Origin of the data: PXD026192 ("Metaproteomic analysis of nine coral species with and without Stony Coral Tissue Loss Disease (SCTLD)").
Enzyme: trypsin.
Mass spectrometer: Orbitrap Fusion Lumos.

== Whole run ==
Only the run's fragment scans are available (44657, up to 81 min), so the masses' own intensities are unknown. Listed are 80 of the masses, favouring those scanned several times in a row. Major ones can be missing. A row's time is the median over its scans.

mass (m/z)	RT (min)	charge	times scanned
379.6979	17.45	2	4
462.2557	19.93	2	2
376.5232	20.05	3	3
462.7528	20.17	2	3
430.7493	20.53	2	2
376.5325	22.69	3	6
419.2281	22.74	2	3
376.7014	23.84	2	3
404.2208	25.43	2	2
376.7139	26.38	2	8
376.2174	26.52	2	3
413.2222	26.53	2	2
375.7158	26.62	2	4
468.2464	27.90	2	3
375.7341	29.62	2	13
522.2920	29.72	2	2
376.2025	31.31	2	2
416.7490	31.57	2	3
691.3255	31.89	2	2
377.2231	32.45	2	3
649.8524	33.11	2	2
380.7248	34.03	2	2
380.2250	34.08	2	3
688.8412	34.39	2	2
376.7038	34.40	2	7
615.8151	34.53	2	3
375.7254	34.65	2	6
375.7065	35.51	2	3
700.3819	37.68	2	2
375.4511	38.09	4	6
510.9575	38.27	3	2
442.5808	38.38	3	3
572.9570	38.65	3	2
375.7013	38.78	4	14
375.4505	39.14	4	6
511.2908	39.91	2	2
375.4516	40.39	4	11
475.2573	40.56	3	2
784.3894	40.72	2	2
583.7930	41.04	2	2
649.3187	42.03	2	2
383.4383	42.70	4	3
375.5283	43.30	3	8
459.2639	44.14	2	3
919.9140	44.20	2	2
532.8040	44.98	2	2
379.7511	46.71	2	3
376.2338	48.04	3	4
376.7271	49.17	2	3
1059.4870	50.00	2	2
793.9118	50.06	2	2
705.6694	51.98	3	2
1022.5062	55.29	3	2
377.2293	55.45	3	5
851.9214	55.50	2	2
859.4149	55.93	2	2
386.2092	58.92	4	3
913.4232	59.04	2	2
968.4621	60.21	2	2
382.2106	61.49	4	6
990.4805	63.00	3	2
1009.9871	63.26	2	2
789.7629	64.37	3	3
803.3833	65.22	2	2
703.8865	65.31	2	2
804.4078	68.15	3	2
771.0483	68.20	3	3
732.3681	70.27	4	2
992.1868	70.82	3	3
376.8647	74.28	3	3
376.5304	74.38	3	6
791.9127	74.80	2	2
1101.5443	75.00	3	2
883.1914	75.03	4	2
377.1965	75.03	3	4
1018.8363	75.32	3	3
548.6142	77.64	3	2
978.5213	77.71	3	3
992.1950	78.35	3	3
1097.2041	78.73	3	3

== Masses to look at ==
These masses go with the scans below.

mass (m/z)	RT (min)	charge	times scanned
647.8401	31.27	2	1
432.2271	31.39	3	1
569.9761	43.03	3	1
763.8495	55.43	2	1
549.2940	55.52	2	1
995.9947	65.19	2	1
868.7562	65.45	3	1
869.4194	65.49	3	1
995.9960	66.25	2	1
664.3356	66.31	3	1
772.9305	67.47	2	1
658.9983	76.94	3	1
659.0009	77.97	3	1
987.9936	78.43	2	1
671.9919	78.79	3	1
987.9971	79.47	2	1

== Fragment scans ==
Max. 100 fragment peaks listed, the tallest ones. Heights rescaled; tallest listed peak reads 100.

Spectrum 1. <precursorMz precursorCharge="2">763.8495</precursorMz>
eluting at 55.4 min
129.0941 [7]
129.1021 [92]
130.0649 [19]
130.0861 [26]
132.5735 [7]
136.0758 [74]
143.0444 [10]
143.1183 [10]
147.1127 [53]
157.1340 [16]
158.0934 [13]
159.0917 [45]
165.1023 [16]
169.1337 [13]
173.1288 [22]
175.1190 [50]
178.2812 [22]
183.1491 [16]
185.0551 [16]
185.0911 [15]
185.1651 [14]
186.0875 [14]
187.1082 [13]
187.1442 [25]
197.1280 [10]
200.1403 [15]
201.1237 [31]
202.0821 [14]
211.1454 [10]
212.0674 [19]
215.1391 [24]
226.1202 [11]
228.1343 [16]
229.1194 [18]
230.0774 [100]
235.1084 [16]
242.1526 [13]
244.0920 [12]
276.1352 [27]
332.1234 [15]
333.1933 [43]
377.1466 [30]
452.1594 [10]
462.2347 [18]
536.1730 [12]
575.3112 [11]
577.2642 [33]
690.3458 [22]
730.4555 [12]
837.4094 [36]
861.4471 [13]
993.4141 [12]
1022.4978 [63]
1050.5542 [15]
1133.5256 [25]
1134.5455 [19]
Marked peaks:
y1 +K 147.1127
y2 +W 333.1933
y3 +E 462.2347
y4 +D 577.2642
y5 +L 690.3458
y6 +F 837.4094
y8 +GQ 1022.4978
b2 +DN 230.0774
b3 +F 377.1466
y1-H2O 129.1021
y1-NH3 130.0861
y9-NH3 1133.5256
b2-H2O 212.0674
a2 202.0821
immonium W 159.0917
Peptide matches: {"DNFQGQFLDEWK": "99%"}

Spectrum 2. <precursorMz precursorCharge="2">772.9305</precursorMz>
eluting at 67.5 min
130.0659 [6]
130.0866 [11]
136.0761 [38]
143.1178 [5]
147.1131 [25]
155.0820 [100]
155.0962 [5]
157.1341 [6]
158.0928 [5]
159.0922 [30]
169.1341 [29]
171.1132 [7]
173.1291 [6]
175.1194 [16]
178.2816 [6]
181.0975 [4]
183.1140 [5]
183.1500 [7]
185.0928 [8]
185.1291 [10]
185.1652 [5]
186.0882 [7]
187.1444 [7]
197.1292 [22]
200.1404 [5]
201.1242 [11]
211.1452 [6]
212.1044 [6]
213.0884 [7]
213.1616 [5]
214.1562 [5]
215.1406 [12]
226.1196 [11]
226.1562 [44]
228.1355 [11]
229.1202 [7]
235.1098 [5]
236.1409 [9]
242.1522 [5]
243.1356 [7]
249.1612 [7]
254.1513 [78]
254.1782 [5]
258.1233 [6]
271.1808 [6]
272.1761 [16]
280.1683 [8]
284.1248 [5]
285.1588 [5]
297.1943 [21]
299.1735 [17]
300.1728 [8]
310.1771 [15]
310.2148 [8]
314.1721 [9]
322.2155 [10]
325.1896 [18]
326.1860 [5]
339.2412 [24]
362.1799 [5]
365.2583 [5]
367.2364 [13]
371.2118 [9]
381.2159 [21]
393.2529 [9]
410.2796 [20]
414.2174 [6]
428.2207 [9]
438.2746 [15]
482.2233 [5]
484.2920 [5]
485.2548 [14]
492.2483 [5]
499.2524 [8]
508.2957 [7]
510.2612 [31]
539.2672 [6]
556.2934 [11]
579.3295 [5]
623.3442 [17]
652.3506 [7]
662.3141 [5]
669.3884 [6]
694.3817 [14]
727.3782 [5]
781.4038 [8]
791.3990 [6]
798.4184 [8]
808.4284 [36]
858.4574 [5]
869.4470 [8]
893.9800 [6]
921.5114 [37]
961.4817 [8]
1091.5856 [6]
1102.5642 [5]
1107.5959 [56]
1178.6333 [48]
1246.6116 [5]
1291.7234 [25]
Marked peaks:
y1 +K 147.1131
y2 +Y 310.1771
y3 +A 381.2159
y4 +E 510.2612
y5 +I 623.3442
y6 +A 694.3817
y7 +N 808.4284
y8 +L 921.5114
y9 +W 1107.5959
y10 +A 1178.6333
y11 +L 1291.7234
b2 +GP 155.0820
b3 +V 254.1513
b4 +L 367.2364
b5 +A 438.2746
y1-NH3 130.0866
y4-H2O 492.2483
y7-NH3 791.3990
b3-H2O 236.1409
a3 226.1562
a4 339.2412
a5 410.2796
int LA-CO 157.1341
int NA-CO 158.0928
int PV-CO 169.1341
int LA 185.1291
int VL-CO 185.1652
int NA 186.0882
int PV 197.1292
int LN-CO 200.1404
int VL 213.1616
int IE-CO 215.1406
int LN 228.1355
int AY 235.1098
int IE 243.1356
int AW 258.1233
int WL-CO 272.1761
int LNA 299.1735
int WL 300.1728
int PVL 310.2148
int AIE 314.1721
int LAW 371.2118
int WLN 414.2174
int LAWL 484.2920
int AWLN 485.2548
immonium Y 136.0761
immonium W 159.0922
Peptide matches: {"GPVLAWLNAIEAYK": "99%"}

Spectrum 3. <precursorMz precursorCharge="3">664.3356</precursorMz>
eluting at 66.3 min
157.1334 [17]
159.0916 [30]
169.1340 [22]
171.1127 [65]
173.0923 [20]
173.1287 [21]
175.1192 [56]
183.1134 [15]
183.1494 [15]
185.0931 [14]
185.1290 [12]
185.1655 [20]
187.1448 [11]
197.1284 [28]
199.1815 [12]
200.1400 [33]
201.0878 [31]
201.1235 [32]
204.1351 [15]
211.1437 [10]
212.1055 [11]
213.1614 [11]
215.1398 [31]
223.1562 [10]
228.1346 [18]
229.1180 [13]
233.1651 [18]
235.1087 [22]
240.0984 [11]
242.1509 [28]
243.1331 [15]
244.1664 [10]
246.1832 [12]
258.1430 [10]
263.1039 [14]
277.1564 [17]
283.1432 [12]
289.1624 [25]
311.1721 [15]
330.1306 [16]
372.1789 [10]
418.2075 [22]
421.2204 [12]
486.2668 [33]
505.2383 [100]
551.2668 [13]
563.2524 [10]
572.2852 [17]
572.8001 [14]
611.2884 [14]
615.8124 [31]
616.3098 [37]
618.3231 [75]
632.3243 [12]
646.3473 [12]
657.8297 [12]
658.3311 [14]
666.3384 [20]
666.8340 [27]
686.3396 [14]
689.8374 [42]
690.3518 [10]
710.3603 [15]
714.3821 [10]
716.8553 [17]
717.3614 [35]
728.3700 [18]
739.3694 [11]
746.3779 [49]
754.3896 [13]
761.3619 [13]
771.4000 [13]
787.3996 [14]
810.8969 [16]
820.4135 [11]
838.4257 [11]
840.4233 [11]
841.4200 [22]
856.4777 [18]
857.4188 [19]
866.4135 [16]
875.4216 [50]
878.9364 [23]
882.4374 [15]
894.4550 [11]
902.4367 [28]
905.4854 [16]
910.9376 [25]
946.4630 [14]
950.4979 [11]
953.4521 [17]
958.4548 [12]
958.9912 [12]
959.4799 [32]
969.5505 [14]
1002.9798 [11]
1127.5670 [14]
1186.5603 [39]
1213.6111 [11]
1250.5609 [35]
Marked peaks:
y1 +R 175.1192
y3 +GG 289.1624
y4 +E 418.2075
y5 +S 505.2383
y6 +I 618.3231
y7 +Q 746.3779
y8 +E 875.4216
y11 +DLM(ox) 1250.5609
y12(2+) +K 689.8374
y14(2+) +EI 810.8969
y16(2+) +AE 910.9376
b2 +GL 171.1127
b3 +A 242.1509
b14(2+) 787.3996
y7-H2O 728.3700
y8-H2O 857.4188
y9-CH4SO 958.4548
y15-H2O(2+) 866.4135
y16-CH4SO(2+) 878.9364
y16-NH3(2+) 902.4367
b8-H2O 838.4257
p-H2O(3+) 658.3311
int AEE 330.1306
int EEI 372.1789
Peptide matches: {"GLAEEIKDLM(ox)EQISEGGR": "90%"}

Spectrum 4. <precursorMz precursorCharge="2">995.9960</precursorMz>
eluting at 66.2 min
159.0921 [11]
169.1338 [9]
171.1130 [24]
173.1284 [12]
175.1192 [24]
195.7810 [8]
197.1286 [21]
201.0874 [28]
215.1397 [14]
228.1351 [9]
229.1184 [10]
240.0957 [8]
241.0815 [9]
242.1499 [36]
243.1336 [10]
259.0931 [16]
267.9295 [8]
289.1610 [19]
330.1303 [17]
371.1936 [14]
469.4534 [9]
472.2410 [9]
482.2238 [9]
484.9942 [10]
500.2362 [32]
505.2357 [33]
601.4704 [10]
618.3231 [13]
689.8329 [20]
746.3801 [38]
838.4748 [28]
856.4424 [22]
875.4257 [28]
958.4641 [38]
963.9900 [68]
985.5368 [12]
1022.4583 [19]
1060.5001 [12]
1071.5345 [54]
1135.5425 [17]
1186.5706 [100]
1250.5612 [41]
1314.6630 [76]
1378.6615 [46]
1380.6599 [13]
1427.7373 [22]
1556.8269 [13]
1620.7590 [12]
The same neutral mass as scan 3, in a different charge state and at about the same time. Shared peaks include scan 3's y1, y3, y5, y6, y7, y8, y11 and y12(2+).
Marked peaks:
y1 +R 175.1192
y3 +GG 289.1610
y5 +SE 505.2357
y6 +I 618.3231
y7 +Q 746.3801
y8 +E 875.4257
y9 +M(ox) 1022.4583
y10 +L 1135.5425
y11 +D 1250.5612
y12 +K 1378.6615
y12(2+) 689.8329
b2 +GL 171.1130
b3 +A 242.1499
b4 +E 371.1936
b5 +E 500.2362
b8 +IKD 856.4424
y9-CH4SO 958.4641
y11-CH4SO 1186.5706
y12-CH4SO 1314.6630
b5-H2O 482.2238
a5 472.2410
p-CH4SO(2+) 963.9900
int AE 201.0874
int EI-CO 215.1397
int DL 229.1184
int EE-H2O 241.0815
int EI 243.1336
int EE 259.0931
int AEE 330.1303
Peptide matches: {"GLAEEIKDLM(ox)EQISEGGR": "99%"}

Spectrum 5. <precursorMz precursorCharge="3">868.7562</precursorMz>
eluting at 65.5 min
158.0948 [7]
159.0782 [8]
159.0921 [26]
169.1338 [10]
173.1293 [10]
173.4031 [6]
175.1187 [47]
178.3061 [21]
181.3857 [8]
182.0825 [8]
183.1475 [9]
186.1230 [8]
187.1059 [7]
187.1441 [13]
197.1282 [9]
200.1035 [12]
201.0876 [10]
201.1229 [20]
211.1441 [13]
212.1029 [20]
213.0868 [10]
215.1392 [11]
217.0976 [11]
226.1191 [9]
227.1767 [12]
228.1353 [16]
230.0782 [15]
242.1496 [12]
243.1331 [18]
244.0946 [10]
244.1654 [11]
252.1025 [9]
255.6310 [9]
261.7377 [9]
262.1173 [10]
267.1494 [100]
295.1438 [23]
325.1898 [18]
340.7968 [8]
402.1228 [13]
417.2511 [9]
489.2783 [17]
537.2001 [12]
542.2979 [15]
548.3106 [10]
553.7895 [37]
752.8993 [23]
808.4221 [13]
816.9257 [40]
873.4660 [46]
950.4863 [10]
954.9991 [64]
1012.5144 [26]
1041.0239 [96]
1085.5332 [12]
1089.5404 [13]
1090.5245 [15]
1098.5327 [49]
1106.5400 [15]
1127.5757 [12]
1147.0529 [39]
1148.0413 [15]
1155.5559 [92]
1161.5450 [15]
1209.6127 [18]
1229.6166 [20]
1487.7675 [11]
Marked peaks:
y1 +R 175.1187
y4 +NIS 489.2783
y9(2+) 553.7895
y13(2+) 752.8993
y14(2+) +Q 816.9257
y15(2+) +I 873.4660
y16(2+) +Y 954.9991
y17(2+) +D 1012.5144
y18(2+) +G 1041.0239
y19(2+) +D 1098.5327
y20(2+) +N 1155.5559
b2 +FF 295.1438
y1-NH3 158.0948
y9-NH3 1089.5404
y13-NH3 1487.7675
y14-NH3(2+) 808.4221
y20-NH3(2+) 1147.0529
a2 267.1494
int IS-CO 173.1293
int QA 200.1035
int AE 201.0876
int IS 201.1229
int NI 228.1353
int ND 230.0782
int IQ 242.1496
int EN 244.0946
int FN 262.1173
int NDGD 402.1228
Peptide matches: {"FFNDGDYIQAVLDRNFAENISR": "99%"}

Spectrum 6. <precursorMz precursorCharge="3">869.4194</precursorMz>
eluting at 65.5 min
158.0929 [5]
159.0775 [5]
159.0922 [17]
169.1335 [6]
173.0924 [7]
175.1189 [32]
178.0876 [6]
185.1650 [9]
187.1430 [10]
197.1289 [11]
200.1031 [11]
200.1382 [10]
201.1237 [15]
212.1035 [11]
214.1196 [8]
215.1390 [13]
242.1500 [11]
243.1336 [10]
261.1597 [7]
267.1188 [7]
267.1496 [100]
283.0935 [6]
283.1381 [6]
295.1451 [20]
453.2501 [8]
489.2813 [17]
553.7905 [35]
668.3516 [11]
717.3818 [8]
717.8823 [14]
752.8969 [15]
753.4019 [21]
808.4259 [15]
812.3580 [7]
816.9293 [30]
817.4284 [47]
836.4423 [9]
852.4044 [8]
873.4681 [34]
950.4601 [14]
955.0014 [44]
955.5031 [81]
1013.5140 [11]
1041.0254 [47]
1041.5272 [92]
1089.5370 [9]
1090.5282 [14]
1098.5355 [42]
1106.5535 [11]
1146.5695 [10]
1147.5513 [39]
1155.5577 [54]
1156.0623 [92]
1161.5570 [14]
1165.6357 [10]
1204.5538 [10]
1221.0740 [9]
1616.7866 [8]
Marked peaks:
y1 +R 175.1189
y4 +NIS 489.2813
y8 950.4601
y9(2+) +R 553.7905
y12(2+) +VLD 717.3818
y13(2+) +A 752.8969
y14(2+) +Q 816.9293
y15(2+) +I 873.4681
y16(2+) +Y 955.0014
y18(2+) +GD 1041.0254
y19(2+) +D 1098.5355
y20(2+) +N(deam) 1156.0623
b2 +FF 295.1451
y1-NH3 158.0929
y9-NH3 1089.5370
y14-NH3(2+) 808.4259
y20-NH3(2+) 1147.5513
y21-NH3(2+) 1221.0740
a2 267.1496
int QA 200.1031
int IS 201.1237
int IQ 242.1500
y12(2+) iso1 717.8823
y13(2+) iso1 753.4019
y14(2+) iso1 817.4284
y16(2+) iso1 955.5031
y18(2+) iso1 1041.5272
Peptide matches: {"FFN(deam)DGDYIQAVLDRNFAENISR at M+1": "55%", "FFNDGDYIQAVLDRNFAENISR at M+2": "30%"}

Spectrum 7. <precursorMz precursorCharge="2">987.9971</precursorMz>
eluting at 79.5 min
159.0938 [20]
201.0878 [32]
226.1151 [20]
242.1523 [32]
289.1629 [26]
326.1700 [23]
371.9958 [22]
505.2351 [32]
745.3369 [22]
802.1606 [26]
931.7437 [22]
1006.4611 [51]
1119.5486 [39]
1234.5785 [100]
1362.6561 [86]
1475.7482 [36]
Against scan 4, this peptide measures about 16.00 Da lighter. Recurring here: scan 4's b3, y3 and y5. Shifted by that mass: scan 4's y9 to 1006.4611, y10 to 1119.5486, y11 to 1234.5785, y12 to 1362.6561.
Marked peaks:
y3 +GGR 289.1629
y5 +SE 505.2351
y9 1006.4611
y10 +L 1119.5486
y11 +D 1234.5785
y12 +K 1362.6561
y13 +I 1475.7482
b3 +GLA 242.1523
int AE 201.0878
Peptide matches: {"GLAEEIKDLMEQISEGGR": "90%"}

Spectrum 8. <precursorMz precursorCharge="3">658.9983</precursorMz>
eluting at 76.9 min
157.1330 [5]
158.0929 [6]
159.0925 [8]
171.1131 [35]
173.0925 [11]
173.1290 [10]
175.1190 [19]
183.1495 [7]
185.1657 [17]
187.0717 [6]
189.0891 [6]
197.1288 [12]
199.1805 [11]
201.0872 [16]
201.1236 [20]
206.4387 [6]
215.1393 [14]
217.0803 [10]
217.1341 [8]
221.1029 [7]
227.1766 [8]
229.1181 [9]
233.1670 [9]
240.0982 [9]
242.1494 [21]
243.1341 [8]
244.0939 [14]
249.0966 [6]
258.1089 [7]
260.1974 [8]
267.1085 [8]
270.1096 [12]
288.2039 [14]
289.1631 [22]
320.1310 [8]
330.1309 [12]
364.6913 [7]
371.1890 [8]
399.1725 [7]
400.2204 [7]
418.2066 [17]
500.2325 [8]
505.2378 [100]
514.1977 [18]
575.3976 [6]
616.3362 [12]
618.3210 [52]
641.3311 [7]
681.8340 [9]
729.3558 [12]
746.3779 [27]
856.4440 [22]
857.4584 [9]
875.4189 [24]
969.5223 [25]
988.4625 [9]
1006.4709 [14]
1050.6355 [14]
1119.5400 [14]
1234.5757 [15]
The same neutral mass as scan 7, in a different charge state, but 3 min earlier. Recurring here: scan 7's b3, y3, y5, y9, y10 and y11.
Marked peaks:
y1 +R 175.1190
y3 +GG 289.1631
y4 +E 418.2066
y5 +S 505.2378
y6 +I 618.3210
y7 +Q 746.3779
y8 +E 875.4189
y9 +M 1006.4709
y10 +L 1119.5400
y11 +D 1234.5757
y12(2+) +K 681.8340
b2 +GL 171.1131
b3 +A 242.1494
b4 +E 371.1890
b5 +E 500.2325
b8 +IKD 856.4440
b9 +L 969.5223
y1-NH3 158.0929
y7-NH3 729.3558
y7-H2O(2+) 364.6913
y9-H2O 988.4625
int AE-CO 173.0925
int IS-CO 173.1290
int EG 187.0717
int SE-CO 189.0891
int AE 201.0872
int IS 201.1236
int EI-CO 215.1393
int SE 217.0803
int DL 229.1181
int EQ-H2O 240.0982
int EI 243.1341
int EGG 244.0939
int EQ 258.1089
int AEE 330.1309
Peptide matches: {"GLAEEIKDLMEQISEGGR": "99%"}

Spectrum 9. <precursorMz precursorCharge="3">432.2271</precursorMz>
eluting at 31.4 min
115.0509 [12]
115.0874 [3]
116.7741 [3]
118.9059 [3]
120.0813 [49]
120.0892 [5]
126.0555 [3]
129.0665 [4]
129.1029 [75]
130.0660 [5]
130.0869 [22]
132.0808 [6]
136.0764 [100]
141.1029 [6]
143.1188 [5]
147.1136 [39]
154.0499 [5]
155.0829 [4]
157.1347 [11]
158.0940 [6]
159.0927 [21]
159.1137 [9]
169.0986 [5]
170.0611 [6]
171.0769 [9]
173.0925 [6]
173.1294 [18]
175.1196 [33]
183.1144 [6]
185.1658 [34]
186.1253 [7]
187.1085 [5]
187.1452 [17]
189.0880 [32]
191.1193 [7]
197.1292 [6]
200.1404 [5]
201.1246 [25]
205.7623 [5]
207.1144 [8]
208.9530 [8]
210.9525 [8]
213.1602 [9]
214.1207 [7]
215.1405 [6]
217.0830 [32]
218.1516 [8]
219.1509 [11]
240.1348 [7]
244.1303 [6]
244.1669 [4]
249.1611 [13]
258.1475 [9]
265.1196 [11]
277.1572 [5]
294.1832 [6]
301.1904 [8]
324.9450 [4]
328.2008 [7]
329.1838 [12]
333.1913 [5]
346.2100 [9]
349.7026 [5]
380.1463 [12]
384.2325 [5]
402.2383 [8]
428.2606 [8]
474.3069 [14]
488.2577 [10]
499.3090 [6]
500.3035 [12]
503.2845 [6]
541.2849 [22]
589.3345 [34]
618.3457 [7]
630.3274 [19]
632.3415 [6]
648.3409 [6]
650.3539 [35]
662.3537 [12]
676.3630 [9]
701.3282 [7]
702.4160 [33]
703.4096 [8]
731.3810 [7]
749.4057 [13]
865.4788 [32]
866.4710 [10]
Marked peaks:
y1 +K 147.1136
y2 +A 218.1516
y3 +Q 346.2100
y4 +K 474.3069
y5 +D 589.3345
y6 +L 702.4160
y7 +Y 865.4788
y9(2+) +SE 541.2849
b2 +GG 115.0509
b3 +V 214.1207
y1-H2O 129.1029
y1-NH3 130.0869
y2-H2O 200.1404
y2-NH3 201.1246
y3-H2O 328.2008
y3-NH3 329.1838
a3 186.1253
int GVS 244.1303
int SEY 380.1463
immonium Y 136.0764
Peptide matches: {"GGVSEYLDKQAK": "99%"}

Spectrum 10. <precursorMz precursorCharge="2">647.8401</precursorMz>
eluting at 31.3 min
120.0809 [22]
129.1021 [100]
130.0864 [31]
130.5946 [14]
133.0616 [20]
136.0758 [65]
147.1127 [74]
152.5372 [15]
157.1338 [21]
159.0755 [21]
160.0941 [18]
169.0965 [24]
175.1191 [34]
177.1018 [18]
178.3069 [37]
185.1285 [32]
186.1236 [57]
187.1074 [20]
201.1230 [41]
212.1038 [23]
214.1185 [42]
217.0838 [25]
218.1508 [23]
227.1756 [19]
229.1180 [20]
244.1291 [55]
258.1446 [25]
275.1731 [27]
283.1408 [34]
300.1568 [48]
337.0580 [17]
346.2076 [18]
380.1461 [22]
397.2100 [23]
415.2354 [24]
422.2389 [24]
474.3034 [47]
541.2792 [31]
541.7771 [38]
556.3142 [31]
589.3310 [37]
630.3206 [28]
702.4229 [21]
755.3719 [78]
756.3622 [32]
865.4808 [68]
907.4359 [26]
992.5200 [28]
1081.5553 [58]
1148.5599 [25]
The same neutral mass as scan 9, in a different charge state and at about the same time. The peaks in common include that scan's y1, y2, y3, y4, y5, y6, y7 and y9(2+).
Marked peaks:
y1 +K 147.1127
y2 +A 218.1508
y3 +Q 346.2076
y4 +K 474.3034
y5 +D 589.3310
y6 +L 702.4229
y7 +Y 865.4808
y9 +SE 1081.5553
y9(2+) 541.2792
b3 +GGV 214.1185
b11 1148.5599
y1-H2O 129.1021
y1-NH3 130.0864
y2-NH3 201.1230
b4-H2O 283.1408
a3 186.1236
int GVS 244.1291
int SEY 380.1461
immonium Y 136.0758
y9(2+) iso1 541.7771
Peptide matches: {"GGVSEYLDKQAK": "99%"}

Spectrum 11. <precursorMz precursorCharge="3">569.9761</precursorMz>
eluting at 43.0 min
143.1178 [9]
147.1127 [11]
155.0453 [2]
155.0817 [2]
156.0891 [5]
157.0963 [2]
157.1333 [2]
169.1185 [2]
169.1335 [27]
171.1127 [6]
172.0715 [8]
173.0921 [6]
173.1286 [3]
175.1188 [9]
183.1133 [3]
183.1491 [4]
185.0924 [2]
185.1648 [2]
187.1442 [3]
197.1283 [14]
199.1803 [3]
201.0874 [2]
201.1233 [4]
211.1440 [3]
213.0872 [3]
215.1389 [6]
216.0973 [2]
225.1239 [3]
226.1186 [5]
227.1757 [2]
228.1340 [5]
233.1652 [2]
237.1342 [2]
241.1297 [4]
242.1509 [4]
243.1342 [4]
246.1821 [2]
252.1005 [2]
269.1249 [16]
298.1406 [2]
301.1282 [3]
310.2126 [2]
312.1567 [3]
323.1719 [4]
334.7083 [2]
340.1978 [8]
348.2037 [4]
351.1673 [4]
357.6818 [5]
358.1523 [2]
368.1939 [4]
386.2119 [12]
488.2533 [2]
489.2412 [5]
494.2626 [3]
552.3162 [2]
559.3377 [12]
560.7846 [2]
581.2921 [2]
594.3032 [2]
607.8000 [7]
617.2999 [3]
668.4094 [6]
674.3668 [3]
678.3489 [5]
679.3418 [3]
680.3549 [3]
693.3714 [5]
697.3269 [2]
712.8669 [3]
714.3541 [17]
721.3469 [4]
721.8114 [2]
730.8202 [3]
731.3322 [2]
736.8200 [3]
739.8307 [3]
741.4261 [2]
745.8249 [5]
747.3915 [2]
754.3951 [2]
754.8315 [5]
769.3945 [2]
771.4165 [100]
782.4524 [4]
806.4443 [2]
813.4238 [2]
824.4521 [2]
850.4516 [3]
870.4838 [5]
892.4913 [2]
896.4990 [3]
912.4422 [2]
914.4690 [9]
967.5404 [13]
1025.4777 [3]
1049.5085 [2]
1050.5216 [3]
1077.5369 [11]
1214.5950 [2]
Marked peaks:
y1 +R 175.1188
y4 +NAE 489.2412
y5 +Q 617.2999
y6 +P 714.3541
y6(2+) 357.6818
y7 +V 813.4238
y8 +T 914.4690
y9 +Y 1077.5369
y10 +H 1214.5950
y10(2+) 607.8000
y12(2+) +PI 712.8669
b2 +GI 171.1127
y6-NH3 697.3269
a2 143.1178
Peptide matches: {"GIIPIHYTVPQNAER": "90%"}

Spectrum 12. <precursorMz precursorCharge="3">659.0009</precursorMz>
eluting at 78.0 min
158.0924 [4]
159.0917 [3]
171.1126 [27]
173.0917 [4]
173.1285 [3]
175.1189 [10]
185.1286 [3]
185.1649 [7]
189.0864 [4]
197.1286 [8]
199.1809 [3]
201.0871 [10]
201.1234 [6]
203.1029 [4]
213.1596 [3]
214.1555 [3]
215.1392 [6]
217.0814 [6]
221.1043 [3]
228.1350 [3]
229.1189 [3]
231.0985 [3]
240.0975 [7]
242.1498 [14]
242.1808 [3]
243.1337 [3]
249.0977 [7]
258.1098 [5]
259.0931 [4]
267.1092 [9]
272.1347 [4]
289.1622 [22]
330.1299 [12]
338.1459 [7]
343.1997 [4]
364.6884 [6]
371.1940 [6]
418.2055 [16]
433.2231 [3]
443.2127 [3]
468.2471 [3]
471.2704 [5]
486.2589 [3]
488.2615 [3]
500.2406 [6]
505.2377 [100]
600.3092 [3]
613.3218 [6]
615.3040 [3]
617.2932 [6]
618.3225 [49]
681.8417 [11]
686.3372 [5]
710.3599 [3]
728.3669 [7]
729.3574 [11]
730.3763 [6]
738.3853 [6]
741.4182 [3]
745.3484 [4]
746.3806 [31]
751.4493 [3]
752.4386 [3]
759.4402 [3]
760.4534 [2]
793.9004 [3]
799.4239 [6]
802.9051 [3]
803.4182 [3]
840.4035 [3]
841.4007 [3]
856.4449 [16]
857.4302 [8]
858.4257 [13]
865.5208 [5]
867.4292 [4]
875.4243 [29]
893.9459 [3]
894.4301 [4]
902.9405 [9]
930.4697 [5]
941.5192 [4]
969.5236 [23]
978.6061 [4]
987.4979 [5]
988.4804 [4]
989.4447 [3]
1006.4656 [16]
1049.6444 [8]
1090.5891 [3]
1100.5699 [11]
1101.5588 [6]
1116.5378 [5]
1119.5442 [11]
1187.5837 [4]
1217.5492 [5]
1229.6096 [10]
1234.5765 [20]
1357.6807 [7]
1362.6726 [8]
Same neutral mass as scan 7, at another charge. The peaks in common include scan 7's b3, y3, y5, y9, y10, y11 and y12.
Marked peaks:
y1 +R 175.1189
y3 +GG 289.1622
y4 +E 418.2055
y5 +S 505.2377
y6 +I 618.3225
y7 +Q 746.3806
y8 +E 875.4243
y9 +M 1006.4656
y10 +L 1119.5442
y11 +D 1234.5765
y12 +K 1362.6726
y12(2+) 681.8417
y13(2+) +I 738.3853
y14(2+) +E 802.9051
y15(2+) +E 867.4292
y16(2+) +A 902.9405
b2 +GL 171.1126
b3 +A 242.1498
b4 +E 371.1940
b5 +E 500.2406
b6 +I 613.3218
b7 +K 741.4182
b8 +D 856.4449
b9 +L 969.5236
b10 +M 1100.5699
b11 +E 1229.6096
b11(2+) 615.3040
b12 +Q 1357.6807
y1-NH3 158.0924
y3-NH3 272.1347
y6-H2O 600.3092
y7-H2O 728.3669
y7-NH3 729.3574
y7-H2O(2+) 364.6884
y9-NH3 989.4447
y11-NH3 1217.5492
y14-H2O(2+) 793.9004
y15-H2O(2+) 858.4257
y16-H2O(2+) 893.9459
y16-NH3(2+) 894.4301
a3 214.1555
a4 343.1997
int AE-CO 173.0917
int IS-CO 173.1285
int LA 185.1286
int SE-CO 189.0864
int AE 201.0871
int IS 201.1234
int EI-CO 215.1392
int SE 217.0814
int DL 229.1189
int EE-CO 231.0985
int EQ-H2O 240.0975
int EI 243.1337
int EQ 258.1098
int EE 259.0931
int AEE 330.1299
int LAEE 443.2127
int EIKD 486.2589
Peptide matches: {"GLAEEIKDLMEQISEGGR": "99%"}

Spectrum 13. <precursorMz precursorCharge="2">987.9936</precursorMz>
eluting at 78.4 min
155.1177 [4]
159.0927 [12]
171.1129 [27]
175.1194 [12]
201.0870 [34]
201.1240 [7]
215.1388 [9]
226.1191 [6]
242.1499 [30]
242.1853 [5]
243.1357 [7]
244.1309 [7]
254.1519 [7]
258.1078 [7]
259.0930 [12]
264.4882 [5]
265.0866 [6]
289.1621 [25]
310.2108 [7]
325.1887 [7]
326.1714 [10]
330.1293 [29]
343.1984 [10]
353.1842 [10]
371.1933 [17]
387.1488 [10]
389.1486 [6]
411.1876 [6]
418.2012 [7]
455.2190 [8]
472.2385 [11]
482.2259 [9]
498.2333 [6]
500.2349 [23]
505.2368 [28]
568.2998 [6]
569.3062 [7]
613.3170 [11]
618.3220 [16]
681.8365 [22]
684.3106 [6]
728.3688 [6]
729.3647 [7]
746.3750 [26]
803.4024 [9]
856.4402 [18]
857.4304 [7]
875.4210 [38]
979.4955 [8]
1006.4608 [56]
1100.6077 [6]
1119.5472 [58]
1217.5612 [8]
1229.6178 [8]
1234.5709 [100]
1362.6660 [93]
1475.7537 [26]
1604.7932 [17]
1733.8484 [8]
The same neutral mass as scan 8, in a different charge state. The peaks in common include scan 8's y5, y6, y7, y8, y9, y10, y11 and y12(2+).
Marked peaks:
y1 +R 175.1194
y3 +GG 289.1621
y4 +E 418.2012
y5 +S 505.2368
y6 +I 618.3220
y7 +Q 746.3750
y8 +E 875.4210
y9 +M 1006.4608
y10 +L 1119.5472
y11 +D 1234.5709
y12 +K 1362.6660
y12(2+) 681.8365
y13 +I 1475.7537
y14 +E 1604.7932
y15 +E 1733.8484
b2 +GL 171.1129
b3 +A 242.1499
b4 +E 371.1933
b5 +E 500.2349
b6 +I 613.3170
b8 +KD 856.4402
b11 +LME 1229.6178
y7-H2O 728.3688
b4-H2O 353.1842
b5-H2O 482.2259
a4 343.1984
a5 472.2385
int AE 201.0870
int IS 201.1240
int EI-CO 215.1388
int IK 242.1853
int EI 243.1357
int KD 244.1309
int EQ 258.1078
int EE 259.0930
int AEE 330.1293
int MEQ 389.1486
Peptide matches: {"GLAEEIKDLMEQISEGGR": "99%"}

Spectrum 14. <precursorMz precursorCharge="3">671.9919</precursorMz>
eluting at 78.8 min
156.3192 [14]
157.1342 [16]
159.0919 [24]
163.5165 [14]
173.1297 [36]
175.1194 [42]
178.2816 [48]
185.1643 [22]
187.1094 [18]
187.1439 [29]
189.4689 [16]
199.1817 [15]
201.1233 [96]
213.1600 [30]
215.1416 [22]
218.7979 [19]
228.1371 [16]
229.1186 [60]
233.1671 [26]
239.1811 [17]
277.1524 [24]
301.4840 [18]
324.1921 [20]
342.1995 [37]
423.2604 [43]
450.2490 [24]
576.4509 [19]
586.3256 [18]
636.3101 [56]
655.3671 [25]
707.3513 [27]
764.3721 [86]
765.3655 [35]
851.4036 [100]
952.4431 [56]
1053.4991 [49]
Marked peaks: nothing assigned
Peptide matches: no confident match

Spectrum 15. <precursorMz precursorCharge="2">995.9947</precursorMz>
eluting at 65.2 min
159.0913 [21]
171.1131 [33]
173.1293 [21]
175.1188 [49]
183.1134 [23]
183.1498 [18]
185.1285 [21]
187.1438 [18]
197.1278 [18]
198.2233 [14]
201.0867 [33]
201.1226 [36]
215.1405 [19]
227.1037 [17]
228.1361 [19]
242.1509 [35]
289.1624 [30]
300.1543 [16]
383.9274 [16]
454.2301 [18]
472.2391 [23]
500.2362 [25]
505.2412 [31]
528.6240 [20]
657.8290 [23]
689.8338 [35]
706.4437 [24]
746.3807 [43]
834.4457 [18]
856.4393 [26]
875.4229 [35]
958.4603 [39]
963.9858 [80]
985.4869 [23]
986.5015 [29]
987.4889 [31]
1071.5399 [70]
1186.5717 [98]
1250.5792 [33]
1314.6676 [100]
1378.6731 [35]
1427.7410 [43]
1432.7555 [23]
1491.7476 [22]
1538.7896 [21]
The same precursor as scan 4. The peaks in common include scan 4's y1, y3, y5, y7, y8, y11, y12 and y12(2+).
Marked peaks:
y1 +R 175.1188
y3 +GG 289.1624
y5 +SE 505.2412
y7 +QI 746.3807
y8 +E 875.4229
y11 +DLM(ox) 1250.5792
y12 +K 1378.6731
y12(2+) 689.8338
y13 +I 1491.7476
b2 +GL 171.1131
b3 +A 242.1509
b5 +EE 500.2362
b8 +IKD 856.4393
y9-CH4SO 958.4603
y10-CH4SO 1071.5399
y11-CH4SO 1186.5717
y12-CH4SO 1314.6676
a5 472.2391
p-NH3(2+) 987.4889
Peptide matches: {"GLAEEIKDLM(ox)EQISEGGR": "99%"}

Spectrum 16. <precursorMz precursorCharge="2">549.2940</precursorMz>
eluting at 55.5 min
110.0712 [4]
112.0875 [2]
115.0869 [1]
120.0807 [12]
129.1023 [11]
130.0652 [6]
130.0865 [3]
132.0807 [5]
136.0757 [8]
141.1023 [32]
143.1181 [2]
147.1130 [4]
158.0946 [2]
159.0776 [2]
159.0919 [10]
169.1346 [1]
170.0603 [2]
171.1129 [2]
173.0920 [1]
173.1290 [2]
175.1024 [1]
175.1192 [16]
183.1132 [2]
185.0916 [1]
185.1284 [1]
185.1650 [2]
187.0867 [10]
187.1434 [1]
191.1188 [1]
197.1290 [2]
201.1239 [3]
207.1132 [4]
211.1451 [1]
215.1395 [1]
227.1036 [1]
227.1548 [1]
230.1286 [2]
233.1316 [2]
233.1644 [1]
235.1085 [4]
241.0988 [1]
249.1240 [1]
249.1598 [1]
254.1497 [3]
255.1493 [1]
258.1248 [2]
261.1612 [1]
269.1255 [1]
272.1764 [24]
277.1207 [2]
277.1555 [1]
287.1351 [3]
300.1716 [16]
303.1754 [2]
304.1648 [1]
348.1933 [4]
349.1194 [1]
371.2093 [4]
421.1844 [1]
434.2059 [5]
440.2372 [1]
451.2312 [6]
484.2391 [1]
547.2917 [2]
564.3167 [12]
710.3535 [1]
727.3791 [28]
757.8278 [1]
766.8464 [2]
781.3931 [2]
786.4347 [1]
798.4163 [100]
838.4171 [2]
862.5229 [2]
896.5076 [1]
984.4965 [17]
Marked peaks:
y1 +R 175.1192
y2 +E 304.1648
y3 +F 451.2312
y4 +L 564.3167
y5 +Y 727.3791
y6 +A 798.4163
y7 +W 984.4965
b2 +LW 300.1716
b3 +A 371.2093
y1-NH3 158.0946
y2-NH3 287.1351
y3-NH3 434.2059
y4-NH3 547.2917
y5-NH3 710.3535
y6-NH3 781.3931
y7-NH3(2+) 484.2391
a2 272.1764
int AY-CO 207.1132
int WA-CO 230.1286
int LF-CO 233.1644
int AY 235.1085
int FE-CO 249.1240
int YL-CO 249.1598
int WA 258.1248
int LF 261.1612
int FE 277.1207
int YL 277.1555
int AYL 348.1933
immonium R-NH3 112.0875
immonium F 120.0807
immonium Y 136.0757
immonium W 159.0919
Peptide matches: {"LWAYLFER": "99%"}

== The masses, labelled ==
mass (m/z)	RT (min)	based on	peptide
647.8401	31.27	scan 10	GGVSEYLDKQAK
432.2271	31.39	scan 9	GGVSEYLDKQAK
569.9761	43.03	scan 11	GIIPIHYTVPQNAER
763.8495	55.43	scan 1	DNFQGQFLDEWK
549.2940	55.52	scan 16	LWAYLFER
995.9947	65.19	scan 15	GLAEEIKDLM(ox)EQISEGGR
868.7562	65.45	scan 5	FFNDGDYIQAVLDRNFAENISR
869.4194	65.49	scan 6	FFN(deam)DGDYIQAVLDRNFAENISR at M+1 (uncertain)
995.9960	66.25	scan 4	GLAEEIKDLM(ox)EQISEGGR
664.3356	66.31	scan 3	GLAEEIKDLM(ox)EQISEGGR
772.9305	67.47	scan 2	GPVLAWLNAIEAYK
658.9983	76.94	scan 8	GLAEEIKDLMEQISEGGR
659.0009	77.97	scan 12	GLAEEIKDLMEQISEGGR
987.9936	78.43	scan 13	GLAEEIKDLMEQISEGGR
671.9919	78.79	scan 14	unlabelled
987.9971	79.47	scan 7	GLAEEIKDLMEQISEGGR